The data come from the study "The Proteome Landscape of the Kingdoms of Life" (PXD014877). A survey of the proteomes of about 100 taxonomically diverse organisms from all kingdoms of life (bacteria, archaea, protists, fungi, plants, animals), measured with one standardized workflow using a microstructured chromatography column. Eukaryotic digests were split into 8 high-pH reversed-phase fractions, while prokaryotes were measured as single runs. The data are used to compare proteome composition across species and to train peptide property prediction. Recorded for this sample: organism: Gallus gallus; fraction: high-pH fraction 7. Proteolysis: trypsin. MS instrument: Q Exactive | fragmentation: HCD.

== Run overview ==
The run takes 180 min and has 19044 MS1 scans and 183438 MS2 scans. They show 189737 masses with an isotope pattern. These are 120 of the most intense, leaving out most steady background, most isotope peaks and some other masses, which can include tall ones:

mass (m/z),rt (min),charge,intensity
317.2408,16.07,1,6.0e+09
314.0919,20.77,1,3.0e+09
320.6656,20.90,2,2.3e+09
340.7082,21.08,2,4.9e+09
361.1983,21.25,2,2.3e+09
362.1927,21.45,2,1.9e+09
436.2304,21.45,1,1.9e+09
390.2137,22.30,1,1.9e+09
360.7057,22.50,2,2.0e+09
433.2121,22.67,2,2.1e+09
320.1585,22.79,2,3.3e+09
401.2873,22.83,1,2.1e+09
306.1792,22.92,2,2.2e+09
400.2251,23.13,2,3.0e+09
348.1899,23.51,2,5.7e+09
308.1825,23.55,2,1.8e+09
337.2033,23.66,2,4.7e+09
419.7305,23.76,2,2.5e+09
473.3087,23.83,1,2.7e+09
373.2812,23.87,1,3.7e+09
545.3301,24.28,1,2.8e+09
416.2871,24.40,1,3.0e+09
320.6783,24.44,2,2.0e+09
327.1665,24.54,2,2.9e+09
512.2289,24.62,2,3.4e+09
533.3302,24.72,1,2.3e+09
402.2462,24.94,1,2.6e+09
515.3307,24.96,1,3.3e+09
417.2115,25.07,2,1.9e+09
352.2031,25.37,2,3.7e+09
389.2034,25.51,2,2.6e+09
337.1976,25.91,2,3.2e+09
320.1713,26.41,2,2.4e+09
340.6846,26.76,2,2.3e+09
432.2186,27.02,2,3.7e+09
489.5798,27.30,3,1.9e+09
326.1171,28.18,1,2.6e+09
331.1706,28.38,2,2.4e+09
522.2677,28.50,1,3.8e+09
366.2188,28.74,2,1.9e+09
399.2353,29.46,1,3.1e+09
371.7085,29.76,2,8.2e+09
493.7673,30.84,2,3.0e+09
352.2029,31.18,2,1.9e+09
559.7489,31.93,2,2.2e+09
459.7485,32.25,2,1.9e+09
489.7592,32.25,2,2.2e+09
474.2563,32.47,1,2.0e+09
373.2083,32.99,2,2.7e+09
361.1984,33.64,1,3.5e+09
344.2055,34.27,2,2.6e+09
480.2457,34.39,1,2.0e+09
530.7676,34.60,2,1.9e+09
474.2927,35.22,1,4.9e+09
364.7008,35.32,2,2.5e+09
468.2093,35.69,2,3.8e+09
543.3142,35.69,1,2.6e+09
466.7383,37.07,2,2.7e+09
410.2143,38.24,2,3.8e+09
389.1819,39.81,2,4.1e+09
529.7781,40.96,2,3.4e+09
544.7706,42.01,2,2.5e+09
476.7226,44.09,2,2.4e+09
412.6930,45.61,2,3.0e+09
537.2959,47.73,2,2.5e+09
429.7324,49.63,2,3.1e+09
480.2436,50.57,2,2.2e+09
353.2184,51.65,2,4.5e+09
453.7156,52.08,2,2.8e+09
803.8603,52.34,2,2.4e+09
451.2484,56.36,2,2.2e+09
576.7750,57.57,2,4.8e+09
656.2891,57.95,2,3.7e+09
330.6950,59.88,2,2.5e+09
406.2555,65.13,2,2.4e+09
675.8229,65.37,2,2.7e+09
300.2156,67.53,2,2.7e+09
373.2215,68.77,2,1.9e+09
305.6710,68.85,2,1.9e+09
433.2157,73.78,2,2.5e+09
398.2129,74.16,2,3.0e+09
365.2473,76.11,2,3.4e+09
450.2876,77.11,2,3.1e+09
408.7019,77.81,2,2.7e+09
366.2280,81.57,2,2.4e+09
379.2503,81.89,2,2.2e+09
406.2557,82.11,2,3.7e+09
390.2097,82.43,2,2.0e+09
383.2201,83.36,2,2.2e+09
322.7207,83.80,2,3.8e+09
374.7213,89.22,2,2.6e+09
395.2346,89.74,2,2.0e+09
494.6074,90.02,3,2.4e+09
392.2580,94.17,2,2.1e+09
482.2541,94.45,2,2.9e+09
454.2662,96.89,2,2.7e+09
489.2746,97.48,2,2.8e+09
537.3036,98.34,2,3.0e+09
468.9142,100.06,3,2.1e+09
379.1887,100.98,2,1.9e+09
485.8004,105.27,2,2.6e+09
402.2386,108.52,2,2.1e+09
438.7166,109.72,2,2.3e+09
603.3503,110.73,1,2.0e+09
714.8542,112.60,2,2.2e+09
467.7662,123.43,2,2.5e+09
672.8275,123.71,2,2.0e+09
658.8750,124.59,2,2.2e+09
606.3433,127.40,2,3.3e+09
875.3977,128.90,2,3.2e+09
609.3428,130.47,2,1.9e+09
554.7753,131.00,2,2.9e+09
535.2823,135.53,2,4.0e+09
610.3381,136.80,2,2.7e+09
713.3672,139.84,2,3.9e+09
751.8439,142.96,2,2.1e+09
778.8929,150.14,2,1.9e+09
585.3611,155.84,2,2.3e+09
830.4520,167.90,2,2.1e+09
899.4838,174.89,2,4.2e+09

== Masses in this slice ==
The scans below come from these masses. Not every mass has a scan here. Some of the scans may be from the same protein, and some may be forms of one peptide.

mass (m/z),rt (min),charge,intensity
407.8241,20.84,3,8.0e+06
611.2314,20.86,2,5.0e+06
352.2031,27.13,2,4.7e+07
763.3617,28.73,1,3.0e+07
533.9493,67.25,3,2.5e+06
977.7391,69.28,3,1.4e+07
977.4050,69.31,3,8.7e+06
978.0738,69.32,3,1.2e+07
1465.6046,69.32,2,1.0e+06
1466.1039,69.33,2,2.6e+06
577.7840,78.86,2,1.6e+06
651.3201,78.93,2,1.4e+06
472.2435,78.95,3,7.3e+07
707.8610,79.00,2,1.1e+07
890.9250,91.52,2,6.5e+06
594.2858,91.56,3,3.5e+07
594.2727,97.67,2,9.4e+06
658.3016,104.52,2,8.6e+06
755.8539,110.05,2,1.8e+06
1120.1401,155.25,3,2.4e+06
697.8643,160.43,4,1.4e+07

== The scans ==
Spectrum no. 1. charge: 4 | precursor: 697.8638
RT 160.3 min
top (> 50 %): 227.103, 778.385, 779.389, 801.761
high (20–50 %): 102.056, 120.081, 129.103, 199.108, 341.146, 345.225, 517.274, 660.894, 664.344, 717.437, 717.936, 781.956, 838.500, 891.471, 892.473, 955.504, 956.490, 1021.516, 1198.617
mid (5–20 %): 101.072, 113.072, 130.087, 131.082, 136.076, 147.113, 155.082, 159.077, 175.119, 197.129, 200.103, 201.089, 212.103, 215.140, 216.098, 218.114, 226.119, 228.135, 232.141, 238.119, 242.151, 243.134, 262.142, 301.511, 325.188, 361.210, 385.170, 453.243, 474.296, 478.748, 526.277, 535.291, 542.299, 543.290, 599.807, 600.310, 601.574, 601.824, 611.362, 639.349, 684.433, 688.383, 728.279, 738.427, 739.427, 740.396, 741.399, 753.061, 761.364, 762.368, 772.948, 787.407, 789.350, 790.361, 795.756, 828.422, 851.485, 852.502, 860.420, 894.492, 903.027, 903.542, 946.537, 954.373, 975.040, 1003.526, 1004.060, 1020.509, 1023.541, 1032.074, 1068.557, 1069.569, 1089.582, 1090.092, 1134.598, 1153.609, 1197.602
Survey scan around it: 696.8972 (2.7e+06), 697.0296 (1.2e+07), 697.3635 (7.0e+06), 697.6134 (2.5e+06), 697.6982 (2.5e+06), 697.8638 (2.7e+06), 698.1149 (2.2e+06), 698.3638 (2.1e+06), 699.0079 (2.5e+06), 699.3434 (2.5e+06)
Peak identities: 102.06 is imm E | 120.08 is imm F | 129.10 is y1-18 | 130.09 is y1-17 | 131.08 is a2 | 147.11 is y1 | 159.08 is b2 | 226.12 is int PGA | 228.14 is a3 | 238.12 is b3-18 | 262.14 is y2 | 341.15 is int PGAD | 361.21 is y3 | 385.17 is b4 | 474.30 is y4 | 611.36 is y10^2 | 660.89 is y11^2 | 684.43 is y6 | 688.38 is y19^3 | 717.44 is y12^2 | 717.94 is y12^2 isotope | 772.95 is y13-18^2 | 781.96 is y13^2 | 801.76 is y23^3 | 838.50 is y14^2 | 903.03 is y15^2 | 946.54 is y16^2 | 975.04 is y17^2 | 1032.07 is y19^2 | 1089.58 is y20^2 | 1090.09 is y20^2 isotope | 1153.61 is y22^2
Top hit: GTPEPGADGGGSEIELVFRPHPLLVDK at M+1 99%

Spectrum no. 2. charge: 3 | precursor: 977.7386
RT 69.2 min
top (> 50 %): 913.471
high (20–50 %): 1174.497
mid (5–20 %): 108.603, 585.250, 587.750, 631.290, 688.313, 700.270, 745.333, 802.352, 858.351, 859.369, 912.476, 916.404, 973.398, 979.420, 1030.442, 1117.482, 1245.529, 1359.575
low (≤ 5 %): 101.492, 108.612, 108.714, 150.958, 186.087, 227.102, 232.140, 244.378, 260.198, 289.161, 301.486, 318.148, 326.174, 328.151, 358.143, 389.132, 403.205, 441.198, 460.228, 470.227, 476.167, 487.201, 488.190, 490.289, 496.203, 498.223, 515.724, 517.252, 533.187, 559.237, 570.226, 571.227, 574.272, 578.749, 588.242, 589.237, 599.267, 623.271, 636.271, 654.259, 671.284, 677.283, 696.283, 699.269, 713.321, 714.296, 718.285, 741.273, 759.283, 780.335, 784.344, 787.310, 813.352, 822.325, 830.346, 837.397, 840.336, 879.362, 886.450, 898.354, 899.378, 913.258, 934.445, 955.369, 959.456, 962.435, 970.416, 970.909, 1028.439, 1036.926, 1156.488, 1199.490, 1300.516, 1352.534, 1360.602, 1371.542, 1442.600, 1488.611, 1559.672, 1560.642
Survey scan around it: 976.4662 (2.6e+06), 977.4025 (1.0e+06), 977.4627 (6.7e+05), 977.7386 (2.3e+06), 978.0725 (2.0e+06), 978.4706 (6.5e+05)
Peak identities: 186.09 is int NA | 227.10 is int PE | 232.14 is y2 | 289.16 is y3 | 326.17 is int PEV | 328.15 is int PET | 389.13 is b4 | 403.21 is y5 | 441.20 is int PEVD | 460.23 is y6 | 470.23 is int PETAA | 476.17 is b5 | 515.72 is y16^2 | 517.25 is y7 | 533.19 is b6 | 559.24 is y17^2 | 574.27 is y8 | 578.75 is y18-18^2 | 587.75 is y18^2 | 599.27 is int PETAAE | 623.27 is y19^2 | 631.29 is y9 | 671.28 is y10-17 | 688.31 is y10 | 741.27 is b8-18 | 745.33 is y11 | 759.28 is b8 | 780.34 is y22^2 | 802.35 is y12 | 840.34 is b9-18 | 858.35 is b9 | 859.37 is y13 | 899.38 is y14-17 | 916.40 is y14 | 955.37 is b10-18 | 970.42 is y26-18^2 | 970.91 is y26-17^2 | 979.42 is y26^2 | 1028.44 is y27-17^2 | 1030.44 is y16 | 1036.93 is y27^2 | 1117.48 is y17 | 1156.49 is y18-18 | 1174.50 is y18 | 1199.49 is b12 | 1245.53 is y19 | 1300.52 is b13 | 1359.58 is y20 | 1371.54 is b14 | 1442.60 is b15 | 1488.61 is y21 | 1559.67 is y22
Top hit: ASDDSGPEVDPETAAENAGSGGGGGGGGGGGGGGGR at M+1 99%

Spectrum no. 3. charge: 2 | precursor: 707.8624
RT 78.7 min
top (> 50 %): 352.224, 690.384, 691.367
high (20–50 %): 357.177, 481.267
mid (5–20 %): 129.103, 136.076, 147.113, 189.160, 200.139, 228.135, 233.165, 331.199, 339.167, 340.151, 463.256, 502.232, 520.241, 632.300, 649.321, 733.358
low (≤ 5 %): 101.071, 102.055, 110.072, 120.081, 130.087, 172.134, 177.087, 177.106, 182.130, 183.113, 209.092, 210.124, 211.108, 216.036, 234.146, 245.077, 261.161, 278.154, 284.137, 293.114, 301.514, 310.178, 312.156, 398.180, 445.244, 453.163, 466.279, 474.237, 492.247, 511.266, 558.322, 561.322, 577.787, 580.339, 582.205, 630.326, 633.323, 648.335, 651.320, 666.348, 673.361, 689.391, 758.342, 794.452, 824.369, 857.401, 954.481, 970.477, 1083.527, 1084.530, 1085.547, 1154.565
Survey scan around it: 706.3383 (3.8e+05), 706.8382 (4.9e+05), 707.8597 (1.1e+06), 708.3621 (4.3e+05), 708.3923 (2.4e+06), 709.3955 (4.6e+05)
Peak identities: 102.06 is imm E | 110.07 is imm H | 120.08 is imm F | 129.10 is y1-18 | 130.09 is y1-17 | 147.11 is y1 | 233.17 is a2 | 234.15 is y2 | 261.16 is b2 | 331.20 is y3 | 445.24 is y4 | 558.32 is y5 | 577.79 is y10^2 | 651.32 is y11^2 | 794.45 is y7 | 857.40 is b7 | 954.48 is y8 | 970.48 is b8 | 1083.53 is y9 | 1084.53 is b9 | 1154.57 is y10
Top hit: LFAEC(+57.02)HVINPSK 90%

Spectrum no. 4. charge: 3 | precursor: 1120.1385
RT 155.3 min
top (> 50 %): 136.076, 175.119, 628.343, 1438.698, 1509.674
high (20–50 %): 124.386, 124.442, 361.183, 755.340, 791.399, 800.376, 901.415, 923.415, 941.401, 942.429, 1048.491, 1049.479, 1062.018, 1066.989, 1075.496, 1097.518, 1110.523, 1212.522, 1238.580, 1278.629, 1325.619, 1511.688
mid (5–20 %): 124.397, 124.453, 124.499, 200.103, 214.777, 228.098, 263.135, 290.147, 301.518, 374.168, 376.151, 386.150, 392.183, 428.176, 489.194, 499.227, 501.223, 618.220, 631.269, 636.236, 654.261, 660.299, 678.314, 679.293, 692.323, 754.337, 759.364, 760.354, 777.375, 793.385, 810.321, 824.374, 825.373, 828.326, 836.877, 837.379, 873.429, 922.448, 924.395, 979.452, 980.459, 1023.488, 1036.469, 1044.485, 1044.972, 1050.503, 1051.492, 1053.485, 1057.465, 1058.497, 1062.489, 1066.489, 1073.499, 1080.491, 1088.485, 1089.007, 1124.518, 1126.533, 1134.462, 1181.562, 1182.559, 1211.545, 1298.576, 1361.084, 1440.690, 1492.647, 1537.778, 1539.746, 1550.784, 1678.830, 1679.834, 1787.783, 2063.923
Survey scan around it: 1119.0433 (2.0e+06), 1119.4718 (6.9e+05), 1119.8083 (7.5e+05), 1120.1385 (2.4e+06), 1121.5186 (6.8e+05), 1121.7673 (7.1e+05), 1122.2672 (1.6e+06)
Peak identities: 136.08 is imm Y | 228.10 is b3-18 | 374.17 is b4 | 376.15 is int N(+0.98)YP | 386.15 is int PC(+57.02)Q | 392.18 is y7-17^2 | 489.19 is b5 | 501.22 is y4 | 618.22 is b6-18 | 636.24 is b6 | 755.34 is y13^2 | 800.38 is y7 | 836.88 is y14^2 | 837.38 is y14^2 isotope | 901.42 is y8 | 942.43 is y16-17^2 | 1048.49 is y9 | 1134.46 is b10 | 1211.55 is y10 | 1298.58 is y11 | 1492.65 is y24^2 | 1509.67 is y13 | 1787.78 is y15 | 2063.92 is y17
Top hit: SSAQDM(+15.99)PC(+57.02)QIC(+57.02)YLN(+0.98)YPNSYFTGLEC(+57.02)GHK at M+1 85%

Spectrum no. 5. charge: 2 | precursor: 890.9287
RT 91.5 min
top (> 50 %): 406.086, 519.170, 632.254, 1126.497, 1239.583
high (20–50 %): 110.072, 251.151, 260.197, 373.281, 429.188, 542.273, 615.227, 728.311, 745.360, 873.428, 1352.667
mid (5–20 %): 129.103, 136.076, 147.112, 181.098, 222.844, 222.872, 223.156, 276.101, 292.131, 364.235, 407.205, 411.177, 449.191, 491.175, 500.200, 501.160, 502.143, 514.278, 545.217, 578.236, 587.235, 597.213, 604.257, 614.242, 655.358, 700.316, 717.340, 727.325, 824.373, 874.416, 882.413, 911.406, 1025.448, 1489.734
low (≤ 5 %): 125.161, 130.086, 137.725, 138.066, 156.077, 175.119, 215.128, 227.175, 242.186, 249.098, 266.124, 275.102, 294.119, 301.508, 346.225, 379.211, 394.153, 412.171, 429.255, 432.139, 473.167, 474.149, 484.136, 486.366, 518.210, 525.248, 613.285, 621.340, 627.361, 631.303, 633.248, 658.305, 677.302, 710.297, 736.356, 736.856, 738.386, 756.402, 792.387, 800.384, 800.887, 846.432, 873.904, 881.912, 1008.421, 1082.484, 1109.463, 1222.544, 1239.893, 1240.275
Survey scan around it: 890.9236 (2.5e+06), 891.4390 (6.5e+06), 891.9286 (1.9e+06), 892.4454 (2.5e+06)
Peak identities: 110.07 is imm H | 136.08 is imm Y | 175.12 is y1 | 223.16 is int HL-28 | 227.18 is int LI | 251.15 is int HL | 266.12 is int QH | 275.10 is b2-17 | 292.13 is b2 | 364.24 is int HLI | 379.21 is int QHL | 411.18 is b3-18 | 429.19 is b3 | 449.19 is y3 | 514.28 is a4 | 525.25 is b4-17 | 542.27 is b4 | 578.24 is y4 | 627.36 is a5 | 655.36 is b5 | 677.30 is y5 | 736.36 is y12-18^2 | 736.86 is y12-17^2 | 738.39 is b6-18 | 745.36 is y12^2 | 756.40 is b6 | 800.38 is y13-18^2 | 800.89 is y13-17^2 | 824.37 is y6 | 881.91 is precursor-18^2 | 882.41 is precursor-17^2 | 911.41 is y7 | 1008.42 is y8-17 | 1025.45 is y8 | 1109.46 is y9-17 | 1126.50 is y9 | 1222.54 is y10-17 | 1239.58 is y10 | 1352.67 is y11 | 1489.73 is y12
Top hit: YQHLITNSFVEC(+57.02)NR 99%

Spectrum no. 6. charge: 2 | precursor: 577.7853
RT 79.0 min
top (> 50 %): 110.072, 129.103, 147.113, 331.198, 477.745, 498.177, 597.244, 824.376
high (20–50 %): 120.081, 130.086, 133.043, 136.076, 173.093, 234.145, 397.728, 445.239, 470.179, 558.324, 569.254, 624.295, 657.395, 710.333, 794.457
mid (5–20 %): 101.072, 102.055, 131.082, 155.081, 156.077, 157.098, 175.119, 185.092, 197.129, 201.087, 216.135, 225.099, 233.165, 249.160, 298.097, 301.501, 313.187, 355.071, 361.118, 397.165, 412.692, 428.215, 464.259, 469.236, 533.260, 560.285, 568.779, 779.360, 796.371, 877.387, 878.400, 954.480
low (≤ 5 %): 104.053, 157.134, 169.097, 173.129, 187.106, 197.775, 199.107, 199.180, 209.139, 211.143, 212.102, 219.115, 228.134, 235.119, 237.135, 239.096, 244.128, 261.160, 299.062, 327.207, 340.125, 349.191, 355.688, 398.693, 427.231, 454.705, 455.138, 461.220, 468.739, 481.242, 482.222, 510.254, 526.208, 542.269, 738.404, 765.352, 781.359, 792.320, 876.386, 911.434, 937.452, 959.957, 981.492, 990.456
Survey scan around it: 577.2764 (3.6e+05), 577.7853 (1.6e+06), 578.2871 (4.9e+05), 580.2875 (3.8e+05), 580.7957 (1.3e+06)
Relative to scan 3, the neutral mass is about 260.15 Da lighter. Recurring here: that scan's y1, y2, y3, y4, y5, y7 and y8. Moved by the same mass: that scan's b7 to 597.24 (b5 here), b8 to 710.33 (b6 here), b9 to 824.38 (b7 here).
Peak identities: 102.06 is imm E | 110.07 is imm H | 129.10 is y1-18 | 130.09 is y1-17 | 133.04 is imm C(cam) | 147.11 is y1 | 157.10 is int PS-28 | 173.09 is a2 | 185.09 is int PS | 201.09 is b2 | 209.14 is int HV-28 | 212.10 is int NP | 216.14 is y2-18 | 228.13 is int IN | 234.15 is y2 | 237.14 is int HV | 298.10 is int C(+57.02)H | 313.19 is y3-18 | 331.20 is y3 | 361.12 is b3 | 397.17 is int C(+57.02)HV | 397.73 is y7^2 | 412.69 is b7^2 | 427.23 is y4-18 | 428.22 is y4-17 | 445.24 is y4 | 461.22 is b8^2 | 464.26 is int HVIN | 468.74 is y8-18^2 | 469.24 is y8-17^2 | 470.18 is a4 | 477.75 is y8^2 | 498.18 is b4 | 510.25 is int C(+57.02)HVI | 526.21 is int EC(+57.02)HV | 533.26 is y9-18^2 | 542.27 is y9^2 | 558.32 is y5 | 568.78 is precursor-18^2 | 569.25 is a5 | 597.24 is b5 | 657.40 is y6 | 710.33 is b6 | 794.46 is y7 | 824.38 is b7 | 937.45 is y8-17 | 954.48 is y8 | 990.46 is b9-18
Top hit: AEC(+57.02)HVINPSK 99%

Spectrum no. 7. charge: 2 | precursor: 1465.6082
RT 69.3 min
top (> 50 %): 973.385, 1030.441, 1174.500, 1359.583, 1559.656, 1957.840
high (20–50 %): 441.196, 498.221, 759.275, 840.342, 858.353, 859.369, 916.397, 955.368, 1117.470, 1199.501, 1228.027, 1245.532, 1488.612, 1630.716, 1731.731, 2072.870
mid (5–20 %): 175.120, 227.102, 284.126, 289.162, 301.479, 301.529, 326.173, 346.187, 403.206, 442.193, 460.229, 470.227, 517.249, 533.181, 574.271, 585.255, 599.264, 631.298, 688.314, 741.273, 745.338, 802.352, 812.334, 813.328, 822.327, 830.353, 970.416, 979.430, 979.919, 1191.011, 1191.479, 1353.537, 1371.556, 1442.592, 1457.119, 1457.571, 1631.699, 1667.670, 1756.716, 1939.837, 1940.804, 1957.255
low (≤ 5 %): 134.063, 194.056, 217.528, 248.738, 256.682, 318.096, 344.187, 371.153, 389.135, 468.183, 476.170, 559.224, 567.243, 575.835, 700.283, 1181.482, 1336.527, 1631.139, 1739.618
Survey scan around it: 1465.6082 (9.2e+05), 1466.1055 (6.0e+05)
Peak identities: 175.12 is y1 | 227.10 is int PE | 284.13 is int GPE | 289.16 is y3 | 318.10 is int SDD | 326.17 is int PEV | 346.19 is y4 | 389.14 is b4 | 403.21 is y5 | 441.20 is int PEVD | 460.23 is y6 | 470.23 is int PETAA | 476.17 is b5 | 517.25 is y7 | 533.18 is b6 | 574.27 is y8 | 599.26 is int PETAAE | 631.30 is y9 | 688.31 is y10 | 741.27 is b8-18 | 745.34 is y11 | 759.28 is b8 | 802.35 is y12 | 830.35 is a9 | 840.34 is b9-18 | 858.35 is b9 | 859.37 is y13 | 916.40 is y14 | 955.37 is b10-18 | 970.42 is y26-18^2 | 973.39 is b10 | 979.43 is y26^2 | 1030.44 is y16 | 1117.47 is y17 | 1174.50 is y18 | 1181.48 is b12-18 | 1191.01 is y30-17^2 | 1199.50 is y30^2 | 1228.03 is y31^2 | 1245.53 is y19 | 1353.54 is b14-18 | 1359.58 is y20 | 1371.56 is b14 | 1442.59 is b15 | 1457.12 is precursor-17^2 | 1488.61 is y21 | 1559.66 is y22 | 1630.72 is y23 | 1667.67 is b17-18 | 1731.73 is y24 | 1756.72 is b18 | 1939.84 is y26-18 | 1940.80 is y26-17 | 1957.84 is y26 | 2072.87 is y27
Top hit: ASDDSGPEVDPETAAENAGSGGGGGGGGGGGGGGGR 99%

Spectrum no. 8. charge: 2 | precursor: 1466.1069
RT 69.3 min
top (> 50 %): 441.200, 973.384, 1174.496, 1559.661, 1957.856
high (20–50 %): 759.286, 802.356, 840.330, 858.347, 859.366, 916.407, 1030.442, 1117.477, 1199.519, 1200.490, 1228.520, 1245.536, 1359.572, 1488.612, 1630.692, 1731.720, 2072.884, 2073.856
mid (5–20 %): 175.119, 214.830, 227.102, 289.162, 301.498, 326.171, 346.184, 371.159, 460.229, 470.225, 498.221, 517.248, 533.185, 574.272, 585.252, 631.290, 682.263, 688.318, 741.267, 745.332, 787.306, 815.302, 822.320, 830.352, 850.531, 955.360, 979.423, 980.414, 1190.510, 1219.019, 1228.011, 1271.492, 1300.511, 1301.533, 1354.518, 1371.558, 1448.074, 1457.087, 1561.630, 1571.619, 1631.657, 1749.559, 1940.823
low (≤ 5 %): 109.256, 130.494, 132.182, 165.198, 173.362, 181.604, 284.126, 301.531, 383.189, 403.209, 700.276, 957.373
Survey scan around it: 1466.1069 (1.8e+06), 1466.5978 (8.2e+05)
Peak identities: 175.12 is y1 | 227.10 is int PE | 284.13 is int GPE | 289.16 is y3 | 326.17 is int PEV | 346.18 is y4 | 371.16 is int SGPE | 403.21 is y5 | 441.20 is int PEVD | 460.23 is y6 | 470.23 is int PETAA | 517.25 is y7 | 533.19 is b6 | 574.27 is y8 | 631.29 is y9 | 688.32 is y10 | 741.27 is b8-18 | 745.33 is y11 | 759.29 is b8 | 802.36 is y12 | 830.35 is a9 | 840.33 is b9-18 | 858.35 is b9 | 859.37 is y13 | 916.41 is y14 | 955.36 is b10-18 | 973.38 is b10 | 979.42 is y26^2 | 1030.44 is y16 | 1117.48 is y17 | 1174.50 is y18 | 1190.51 is y30-18^2 | 1199.52 is y30^2 | 1219.02 is y31-18^2 | 1228.01 is y31^2 | 1228.52 is y19-17 | 1245.54 is y19 | 1300.51 is b13 | 1359.57 is y20 | 1371.56 is b14 | 1457.09 is precursor-17^2 | 1488.61 is y21 | 1559.66 is y22 | 1571.62 is b16 | 1630.69 is y23 | 1731.72 is y24 | 1940.82 is y26-17 | 1957.86 is y26 | 2072.88 is y27
Top hit: ASDDSGPEVDPETAAENAGSGGGGGGGGGGGGGGGR at M+1 99%

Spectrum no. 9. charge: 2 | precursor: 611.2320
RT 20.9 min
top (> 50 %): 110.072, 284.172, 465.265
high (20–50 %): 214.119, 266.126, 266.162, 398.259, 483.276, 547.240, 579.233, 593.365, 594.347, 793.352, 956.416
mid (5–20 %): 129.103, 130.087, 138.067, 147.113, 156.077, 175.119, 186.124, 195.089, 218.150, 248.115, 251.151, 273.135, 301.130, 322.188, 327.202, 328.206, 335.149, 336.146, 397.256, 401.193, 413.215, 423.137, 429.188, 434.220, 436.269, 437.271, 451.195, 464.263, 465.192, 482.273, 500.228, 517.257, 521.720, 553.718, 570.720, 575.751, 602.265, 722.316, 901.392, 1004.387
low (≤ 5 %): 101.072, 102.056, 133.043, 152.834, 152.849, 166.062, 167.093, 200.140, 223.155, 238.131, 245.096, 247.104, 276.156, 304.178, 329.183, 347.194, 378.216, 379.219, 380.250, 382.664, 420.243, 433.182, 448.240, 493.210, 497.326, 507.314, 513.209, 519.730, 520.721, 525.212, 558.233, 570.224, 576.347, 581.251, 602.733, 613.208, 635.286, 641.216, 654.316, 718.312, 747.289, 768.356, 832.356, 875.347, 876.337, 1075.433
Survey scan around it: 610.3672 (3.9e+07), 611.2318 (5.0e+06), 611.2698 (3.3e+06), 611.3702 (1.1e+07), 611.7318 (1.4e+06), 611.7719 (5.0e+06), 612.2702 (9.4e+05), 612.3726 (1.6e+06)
Peak identities: 110.07 is imm H | 133.04 is imm C(cam) | 175.12 is y1 | 335.15 is y2 | 434.22 is y3 | 493.21 is y8-64^2 | 517.26 is y4-64 | 521.72 is y9-64^2 | 525.21 is y8^2 | 553.72 is y9^2 | 579.23 is precursor-64^2 | 581.25 is y4 | 641.22 is b6 | 654.32 is y5-64 | 718.31 is y5 | 768.36 is y6-64 | 832.36 is y6
Top hit: DGGC(+57.02)NHM(+15.99)VC(+57.02)R 90%
Probably mixed in: AGHYASC(+57.02)QEAK/2 at m/z 611.27, with 147.11 is y1 | 218.15 is y2 | 266.13 is b3 | 347.19 is y3 | 429.19 is b4 | 500.23 is b5 | 635.29 is y5 | 722.32 is y6 | 747.29 is b7 | 793.35 is y7 | 875.35 is b8 | 956.42 is y8 | 1004.39 is b9 | 1075.43 is b10

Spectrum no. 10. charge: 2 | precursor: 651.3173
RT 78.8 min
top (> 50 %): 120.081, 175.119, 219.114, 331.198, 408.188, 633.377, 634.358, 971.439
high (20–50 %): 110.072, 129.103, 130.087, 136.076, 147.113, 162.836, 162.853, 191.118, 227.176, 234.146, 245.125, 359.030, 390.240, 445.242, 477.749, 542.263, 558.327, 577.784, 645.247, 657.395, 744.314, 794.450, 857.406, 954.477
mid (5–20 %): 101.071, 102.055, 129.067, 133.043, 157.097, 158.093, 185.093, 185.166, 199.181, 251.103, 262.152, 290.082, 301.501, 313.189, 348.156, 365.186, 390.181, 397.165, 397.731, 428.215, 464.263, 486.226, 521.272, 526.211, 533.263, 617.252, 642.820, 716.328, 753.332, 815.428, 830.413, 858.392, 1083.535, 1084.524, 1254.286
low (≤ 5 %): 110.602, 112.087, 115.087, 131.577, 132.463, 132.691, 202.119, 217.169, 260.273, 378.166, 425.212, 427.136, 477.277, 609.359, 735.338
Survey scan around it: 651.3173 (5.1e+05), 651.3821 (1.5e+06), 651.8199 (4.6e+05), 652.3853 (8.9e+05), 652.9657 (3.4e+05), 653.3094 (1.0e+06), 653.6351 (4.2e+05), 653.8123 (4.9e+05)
Against scan 3, this peptide measures about 113.09 Da lighter. Recurring here: scan 3's y2, y3, y4, y5, y7, y8, y9 and y10^2. Shifted by that mass: scan 3's b7 to 744.31 (b6 here), b8 to 857.41 (b7 here), b9 to 971.44 (b8 here).
Peak identities: 102.06 is imm E | 110.07 is imm H | 120.08 is imm F | 129.10 is y1-18 | 130.09 is y1-17 | 133.04 is imm C(cam) | 147.11 is y1 | 157.10 is int PS-28 | 185.09 is int PS | 191.12 is a2 | 219.11 is b2 | 234.15 is y2 | 290.08 is int EC(+57.02) | 313.19 is y3-18 | 331.20 is y3 | 348.16 is b3 | 397.17 is int C(+57.02)HV | 397.73 is y7^2 | 428.22 is y4-17 | 445.24 is y4 | 464.26 is int HVIN | 477.75 is y8^2 | 486.23 is b8^2 | 526.21 is int EC(+57.02)HV | 533.26 is y9-18^2 | 542.26 is y9^2 | 558.33 is y5 | 577.78 is y10^2 | 617.25 is a5 | 645.25 is b5 | 657.40 is y6 | 744.31 is b6 | 794.45 is y7 | 857.41 is b7 | 954.48 is y8 | 971.44 is b8 | 1083.54 is y9
Top hit: FAEC(+57.02)HVINPSK 99%

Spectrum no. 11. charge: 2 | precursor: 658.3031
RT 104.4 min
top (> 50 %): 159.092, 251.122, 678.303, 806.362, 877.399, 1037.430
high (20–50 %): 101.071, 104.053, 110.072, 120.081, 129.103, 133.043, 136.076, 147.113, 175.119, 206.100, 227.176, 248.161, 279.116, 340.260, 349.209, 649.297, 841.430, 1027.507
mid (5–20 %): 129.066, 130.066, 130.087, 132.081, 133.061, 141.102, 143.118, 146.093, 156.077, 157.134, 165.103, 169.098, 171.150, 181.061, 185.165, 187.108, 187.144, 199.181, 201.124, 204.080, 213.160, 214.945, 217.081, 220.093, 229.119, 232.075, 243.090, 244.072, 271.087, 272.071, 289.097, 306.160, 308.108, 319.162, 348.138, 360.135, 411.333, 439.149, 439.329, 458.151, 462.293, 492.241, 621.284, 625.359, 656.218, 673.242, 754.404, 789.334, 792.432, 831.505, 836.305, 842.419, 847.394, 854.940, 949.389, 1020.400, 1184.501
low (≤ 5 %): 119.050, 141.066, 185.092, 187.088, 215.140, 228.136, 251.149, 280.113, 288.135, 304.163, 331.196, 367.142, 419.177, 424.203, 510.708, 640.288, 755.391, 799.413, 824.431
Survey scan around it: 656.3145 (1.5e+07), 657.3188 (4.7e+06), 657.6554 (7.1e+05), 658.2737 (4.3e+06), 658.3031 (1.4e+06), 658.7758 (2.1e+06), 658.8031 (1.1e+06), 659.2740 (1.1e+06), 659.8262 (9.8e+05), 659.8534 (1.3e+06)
Peak identities: 101.07 is a1 | 129.10 is y1-18 | 130.09 is y1-17 | 133.04 is imm C(cam) | 136.08 is imm Y | 147.11 is y1 | 159.09 is imm W | 248.16 is y2 | 271.09 is b2-18 | 272.07 is b2-17 | 289.10 is b2 | 331.20 is y3-18 | 349.21 is y3 | 458.15 is b3-17 | 462.29 is y4 | 625.36 is y5 | 649.30 is precursor-18^2 | 673.24 is b5-18 | 754.40 is y6 | 836.31 is b6-18 | 841.43 is y7 | 949.39 is b7-18 | 1027.51 is y8
Top hit: QC(+57.02)WSEYLTTK 99%

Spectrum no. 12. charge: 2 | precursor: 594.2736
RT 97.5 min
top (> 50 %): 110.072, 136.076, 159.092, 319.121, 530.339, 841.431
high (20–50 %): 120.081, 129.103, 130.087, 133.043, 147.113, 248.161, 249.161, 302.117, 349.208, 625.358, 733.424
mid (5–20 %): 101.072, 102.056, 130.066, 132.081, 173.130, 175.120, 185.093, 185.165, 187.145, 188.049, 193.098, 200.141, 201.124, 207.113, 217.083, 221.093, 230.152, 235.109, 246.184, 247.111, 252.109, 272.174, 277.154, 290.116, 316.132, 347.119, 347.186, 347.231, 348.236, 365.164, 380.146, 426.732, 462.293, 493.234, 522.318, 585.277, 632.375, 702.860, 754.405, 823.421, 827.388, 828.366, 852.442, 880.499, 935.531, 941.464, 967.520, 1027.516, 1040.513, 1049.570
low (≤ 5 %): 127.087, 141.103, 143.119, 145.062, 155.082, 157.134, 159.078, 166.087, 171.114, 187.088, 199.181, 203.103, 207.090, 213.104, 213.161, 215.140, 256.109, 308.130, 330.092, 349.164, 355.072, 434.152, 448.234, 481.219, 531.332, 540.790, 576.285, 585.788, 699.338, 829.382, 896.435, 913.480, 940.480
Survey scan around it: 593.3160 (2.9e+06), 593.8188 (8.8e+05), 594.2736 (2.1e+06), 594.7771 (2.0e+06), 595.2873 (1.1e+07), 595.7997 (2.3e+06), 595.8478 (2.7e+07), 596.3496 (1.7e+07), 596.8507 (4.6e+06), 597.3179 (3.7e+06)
Against scan 11, the neutral mass is about 128.06 Da lighter. The peaks in common include that scan's y1, y2, y3, y4, y5, y6, y7 and y8.
Peak identities: 102.06 is imm E | 129.10 is y1-18 | 130.09 is y1-17 | 133.04 is a1 | 136.08 is imm Y | 147.11 is y1 | 159.09 is imm W | 230.15 is y2-18 | 248.16 is y2 | 319.12 is a2 | 347.12 is b2 | 349.21 is y3 | 380.15 is int SEY | 434.15 is b3 | 462.29 is y4 | 493.23 is int SEYL | 585.28 is precursor-18^2 | 625.36 is y5 | 754.41 is y6 | 823.42 is y7-18 | 841.43 is y7 | 1027.52 is y8
Top hit: C(+57.02)WSEYLTTK 99%

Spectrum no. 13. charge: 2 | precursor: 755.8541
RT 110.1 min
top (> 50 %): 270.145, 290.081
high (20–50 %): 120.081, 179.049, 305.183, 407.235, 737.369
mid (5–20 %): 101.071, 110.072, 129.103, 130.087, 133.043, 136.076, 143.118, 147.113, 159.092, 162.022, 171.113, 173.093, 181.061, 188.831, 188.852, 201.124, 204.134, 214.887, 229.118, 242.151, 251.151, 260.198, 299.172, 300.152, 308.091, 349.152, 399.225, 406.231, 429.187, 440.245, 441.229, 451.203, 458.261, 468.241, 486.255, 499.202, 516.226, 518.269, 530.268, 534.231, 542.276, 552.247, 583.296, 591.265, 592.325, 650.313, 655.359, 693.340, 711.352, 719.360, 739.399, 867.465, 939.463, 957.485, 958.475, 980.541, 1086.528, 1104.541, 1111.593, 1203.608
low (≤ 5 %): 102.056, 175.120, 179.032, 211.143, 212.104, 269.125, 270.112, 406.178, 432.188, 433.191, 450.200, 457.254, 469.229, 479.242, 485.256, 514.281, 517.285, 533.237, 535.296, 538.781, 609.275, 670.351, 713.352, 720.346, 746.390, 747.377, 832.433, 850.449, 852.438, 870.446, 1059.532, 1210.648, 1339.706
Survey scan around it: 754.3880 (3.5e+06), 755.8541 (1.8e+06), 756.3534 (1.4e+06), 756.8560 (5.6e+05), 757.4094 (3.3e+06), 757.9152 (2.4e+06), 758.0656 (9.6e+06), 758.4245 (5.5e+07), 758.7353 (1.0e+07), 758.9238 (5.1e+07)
Against scan 5, this peptide measures about 270.15 Da lighter. Recurring here: that scan's b3, b4 and b5. Moved by the same mass: scan 5's y3 to 179.05 (y1 here), y4 to 308.09 (y2 here).
Peak identities: 101.07 is imm Q | 102.06 is imm E | 110.07 is imm H | 120.08 is imm F | 133.04 is imm C(cam) | 136.08 is imm Y | 179.05 is y1 | 290.08 is y2-18 | 308.09 is y2 | 349.15 is int NSF | 429.19 is b3 | 450.20 is int TNSF | 479.24 is b8^2 | 542.28 is b4 | 655.36 is b5 | 852.44 is b7-18 | 870.45 is b7 | 939.46 is b8-18 | 957.49 is b8 | 1086.53 is b9-18 | 1104.54 is b9 | 1203.61 is b10
Top hit: YQHLITNSFVEC(+57.02) 99%

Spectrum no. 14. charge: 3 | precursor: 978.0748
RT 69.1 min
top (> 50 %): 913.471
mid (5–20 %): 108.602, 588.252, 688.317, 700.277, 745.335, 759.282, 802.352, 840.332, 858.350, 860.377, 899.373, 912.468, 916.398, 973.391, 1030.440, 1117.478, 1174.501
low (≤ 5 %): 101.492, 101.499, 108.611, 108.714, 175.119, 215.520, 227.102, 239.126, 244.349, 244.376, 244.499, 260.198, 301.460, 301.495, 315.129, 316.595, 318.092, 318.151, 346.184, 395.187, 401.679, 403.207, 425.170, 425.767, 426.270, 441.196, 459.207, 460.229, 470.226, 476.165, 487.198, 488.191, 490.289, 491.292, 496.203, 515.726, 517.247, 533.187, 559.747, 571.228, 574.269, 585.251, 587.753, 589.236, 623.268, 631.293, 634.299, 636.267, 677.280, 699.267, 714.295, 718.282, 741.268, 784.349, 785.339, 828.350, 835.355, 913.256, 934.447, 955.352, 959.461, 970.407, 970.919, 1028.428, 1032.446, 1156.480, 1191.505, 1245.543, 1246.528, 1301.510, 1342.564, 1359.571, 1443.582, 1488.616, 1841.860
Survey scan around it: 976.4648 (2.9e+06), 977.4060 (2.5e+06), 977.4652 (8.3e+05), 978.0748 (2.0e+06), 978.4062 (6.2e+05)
Peak identities: 175.12 is y1 | 227.10 is int PE | 315.13 is int AEN | 318.09 is int SDD | 346.18 is y4 | 401.68 is y12^2 | 403.21 is y5 | 441.20 is int PEVD | 460.23 is y6 | 470.23 is int PETAA | 476.17 is b5 | 515.73 is y16^2 | 517.25 is y7 | 533.19 is b6 | 574.27 is y8 | 587.75 is y18^2 | 588.25 is y18^2 isotope | 623.27 is y19^2 | 631.29 is y9 | 688.32 is y10 | 741.27 is b8-18 | 745.34 is y11 | 759.28 is b8 | 785.34 is y12-17 | 802.35 is y12 | 840.33 is b9-18 | 858.35 is b9 | 899.37 is y14-17 | 916.40 is y14 | 955.35 is b10-18 | 970.41 is y26-18^2 | 970.92 is y26-17^2 | 973.39 is b10 | 1028.43 is y27-17^2 | 1030.44 is y16 | 1117.48 is y17 | 1156.48 is y18-18 | 1174.50 is y18 | 1245.54 is y19 | 1342.56 is y20-17 | 1359.57 is y20 | 1488.62 is y21
Top hit: ASDDSGPEVDPETAAENAGSGGGGGGGGGGGGGGGR at M+2 99%

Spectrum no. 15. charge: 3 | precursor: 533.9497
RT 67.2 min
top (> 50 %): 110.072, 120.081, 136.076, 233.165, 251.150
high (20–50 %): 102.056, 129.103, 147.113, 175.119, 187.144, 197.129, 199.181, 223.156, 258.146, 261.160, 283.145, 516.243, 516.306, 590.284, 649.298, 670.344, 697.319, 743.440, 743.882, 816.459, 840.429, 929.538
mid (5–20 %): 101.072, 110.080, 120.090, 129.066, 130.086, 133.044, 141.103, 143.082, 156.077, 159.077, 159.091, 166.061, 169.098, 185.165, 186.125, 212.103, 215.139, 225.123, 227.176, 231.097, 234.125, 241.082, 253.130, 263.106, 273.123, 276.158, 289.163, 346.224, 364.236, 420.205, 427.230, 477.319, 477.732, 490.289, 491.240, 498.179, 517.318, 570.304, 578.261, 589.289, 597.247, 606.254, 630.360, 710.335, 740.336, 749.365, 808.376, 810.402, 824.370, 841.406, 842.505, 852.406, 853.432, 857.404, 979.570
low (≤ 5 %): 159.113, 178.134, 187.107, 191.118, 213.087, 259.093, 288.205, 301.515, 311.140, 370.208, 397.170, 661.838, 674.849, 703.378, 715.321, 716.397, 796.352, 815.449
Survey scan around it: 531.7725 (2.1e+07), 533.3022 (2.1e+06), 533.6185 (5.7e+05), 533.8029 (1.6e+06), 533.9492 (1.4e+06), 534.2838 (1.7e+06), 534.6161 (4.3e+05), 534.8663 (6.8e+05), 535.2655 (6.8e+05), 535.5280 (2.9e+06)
Relative to scan 3, this peptide measures about 185.12 Da heavier. The peaks in common include that scan's b2, b7 and y1. Moved by the same mass, divided by the ion's charge: scan 3's y4 to 630.36 (y5 here), y5 to 743.44 (y6 here), y7 to 979.57 (y8 here), y10^2 to 670.34 (y11^2 here), y11^2 to 743.88 (y12^2 here).
Peak identities: 102.06 is imm E | 110.07 is imm H | 120.08 is imm F | 129.10 is y1-18 | 130.09 is y1-17 | 133.04 is imm C(cam) | 147.11 is y1 | 233.17 is a2 | 261.16 is b2 | 370.21 is int PSK(+57.02) | 490.29 is y8^2 | 498.18 is int AEC(+57.02)H | 570.30 is y9^2 | 630.36 is y5 | 670.34 is y11^2 | 743.44 is y6 | 743.88 is y12^2 | 842.51 is y7 | 857.40 is b7 | 979.57 is y8
Top hit: LFAEC(+57.02)HVINPSK(+57.02)K 70%

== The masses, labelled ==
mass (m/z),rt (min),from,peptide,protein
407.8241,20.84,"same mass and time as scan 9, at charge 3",DGGC(+57.02)NHM(+15.99)VC(+57.02)R,ARIH1 (or a close relative)
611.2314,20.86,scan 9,DGGC(+57.02)NHM(+15.99)VC(+57.02)R,ARIH1 (or a close relative)
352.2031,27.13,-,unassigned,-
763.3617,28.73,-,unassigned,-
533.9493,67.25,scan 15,LFAEC(+57.02)HVINPSK(+57.02)K (uncertain),"ARIH1, if the peptide is right"
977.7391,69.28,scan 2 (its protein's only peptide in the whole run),ASDDSGPEVDPETAAENAGSGGGGGGGGGGGGGGGR at M+1,RING-type E3 ubiquitin transferase (A0A8V0X9J9) (rests on one peptide)
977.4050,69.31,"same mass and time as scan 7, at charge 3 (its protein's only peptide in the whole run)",ASDDSGPEVDPETAAENAGSGGGGGGGGGGGGGGGR,RING-type E3 ubiquitin transferase (A0A8V0X9J9) (rests on one peptide)
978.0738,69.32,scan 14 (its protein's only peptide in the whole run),ASDDSGPEVDPETAAENAGSGGGGGGGGGGGGGGGR at M+2,RING-type E3 ubiquitin transferase (A0A8V0X9J9) (rests on one peptide)
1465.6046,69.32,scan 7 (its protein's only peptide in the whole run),ASDDSGPEVDPETAAENAGSGGGGGGGGGGGGGGGR,RING-type E3 ubiquitin transferase (A0A8V0X9J9) (rests on one peptide)
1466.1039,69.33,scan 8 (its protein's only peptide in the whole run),ASDDSGPEVDPETAAENAGSGGGGGGGGGGGGGGGR at M+1,RING-type E3 ubiquitin transferase (A0A8V0X9J9) (rests on one peptide)
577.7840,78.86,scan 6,AEC(+57.02)HVINPSK,ARIH1
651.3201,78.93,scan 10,FAEC(+57.02)HVINPSK,ARIH1
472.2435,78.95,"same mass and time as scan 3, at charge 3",LFAEC(+57.02)HVINPSK,ARIH1
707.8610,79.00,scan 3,LFAEC(+57.02)HVINPSK,ARIH1
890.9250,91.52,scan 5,YQHLITNSFVEC(+57.02)NR,ARIH1 (or a close relative)
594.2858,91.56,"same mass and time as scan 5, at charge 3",YQHLITNSFVEC(+57.02)NR,ARIH1 (or a close relative)
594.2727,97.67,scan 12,C(+57.02)WSEYLTTK,ARIH1
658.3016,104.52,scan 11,QC(+57.02)WSEYLTTK,ARIH1
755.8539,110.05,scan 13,YQHLITNSFVEC(+57.02),ARIH1 (or a close relative)
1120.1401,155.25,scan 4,SSAQDM(+15.99)PC(+57.02)QIC(+57.02)YLN(+0.98)YPNSYFTGLEC(+57.02)GHK at M+1,ARIH1
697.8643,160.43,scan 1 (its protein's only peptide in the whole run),GTPEPGADGGGSEIELVFRPHPLLVDK at M+1,RING-type E3 ubiquitin transferase (A0A8V0X9J9) (rests on one peptide)

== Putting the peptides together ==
- Scans 1, 2, 7, 8 and 14: 2 peptides of RING-type E3 ubiquitin transferase (A0A8V0X9J9). These scans cover residues 277-339 of its 435 residues.
- Scans 3, 4, 5, 6, 9, 10, 11, 12 and 13: 9 peptides of E3 ubiquitin-protein ligase ARIH1 (ARIH1, Q9Y4X5, Homo sapiens). These scans cover residues 157-168, 179-206, 210-219, 258-271 and 354-363 of its 557 residues. 3 of the peptides could also come from a close relative. Scan 15 may belong here too.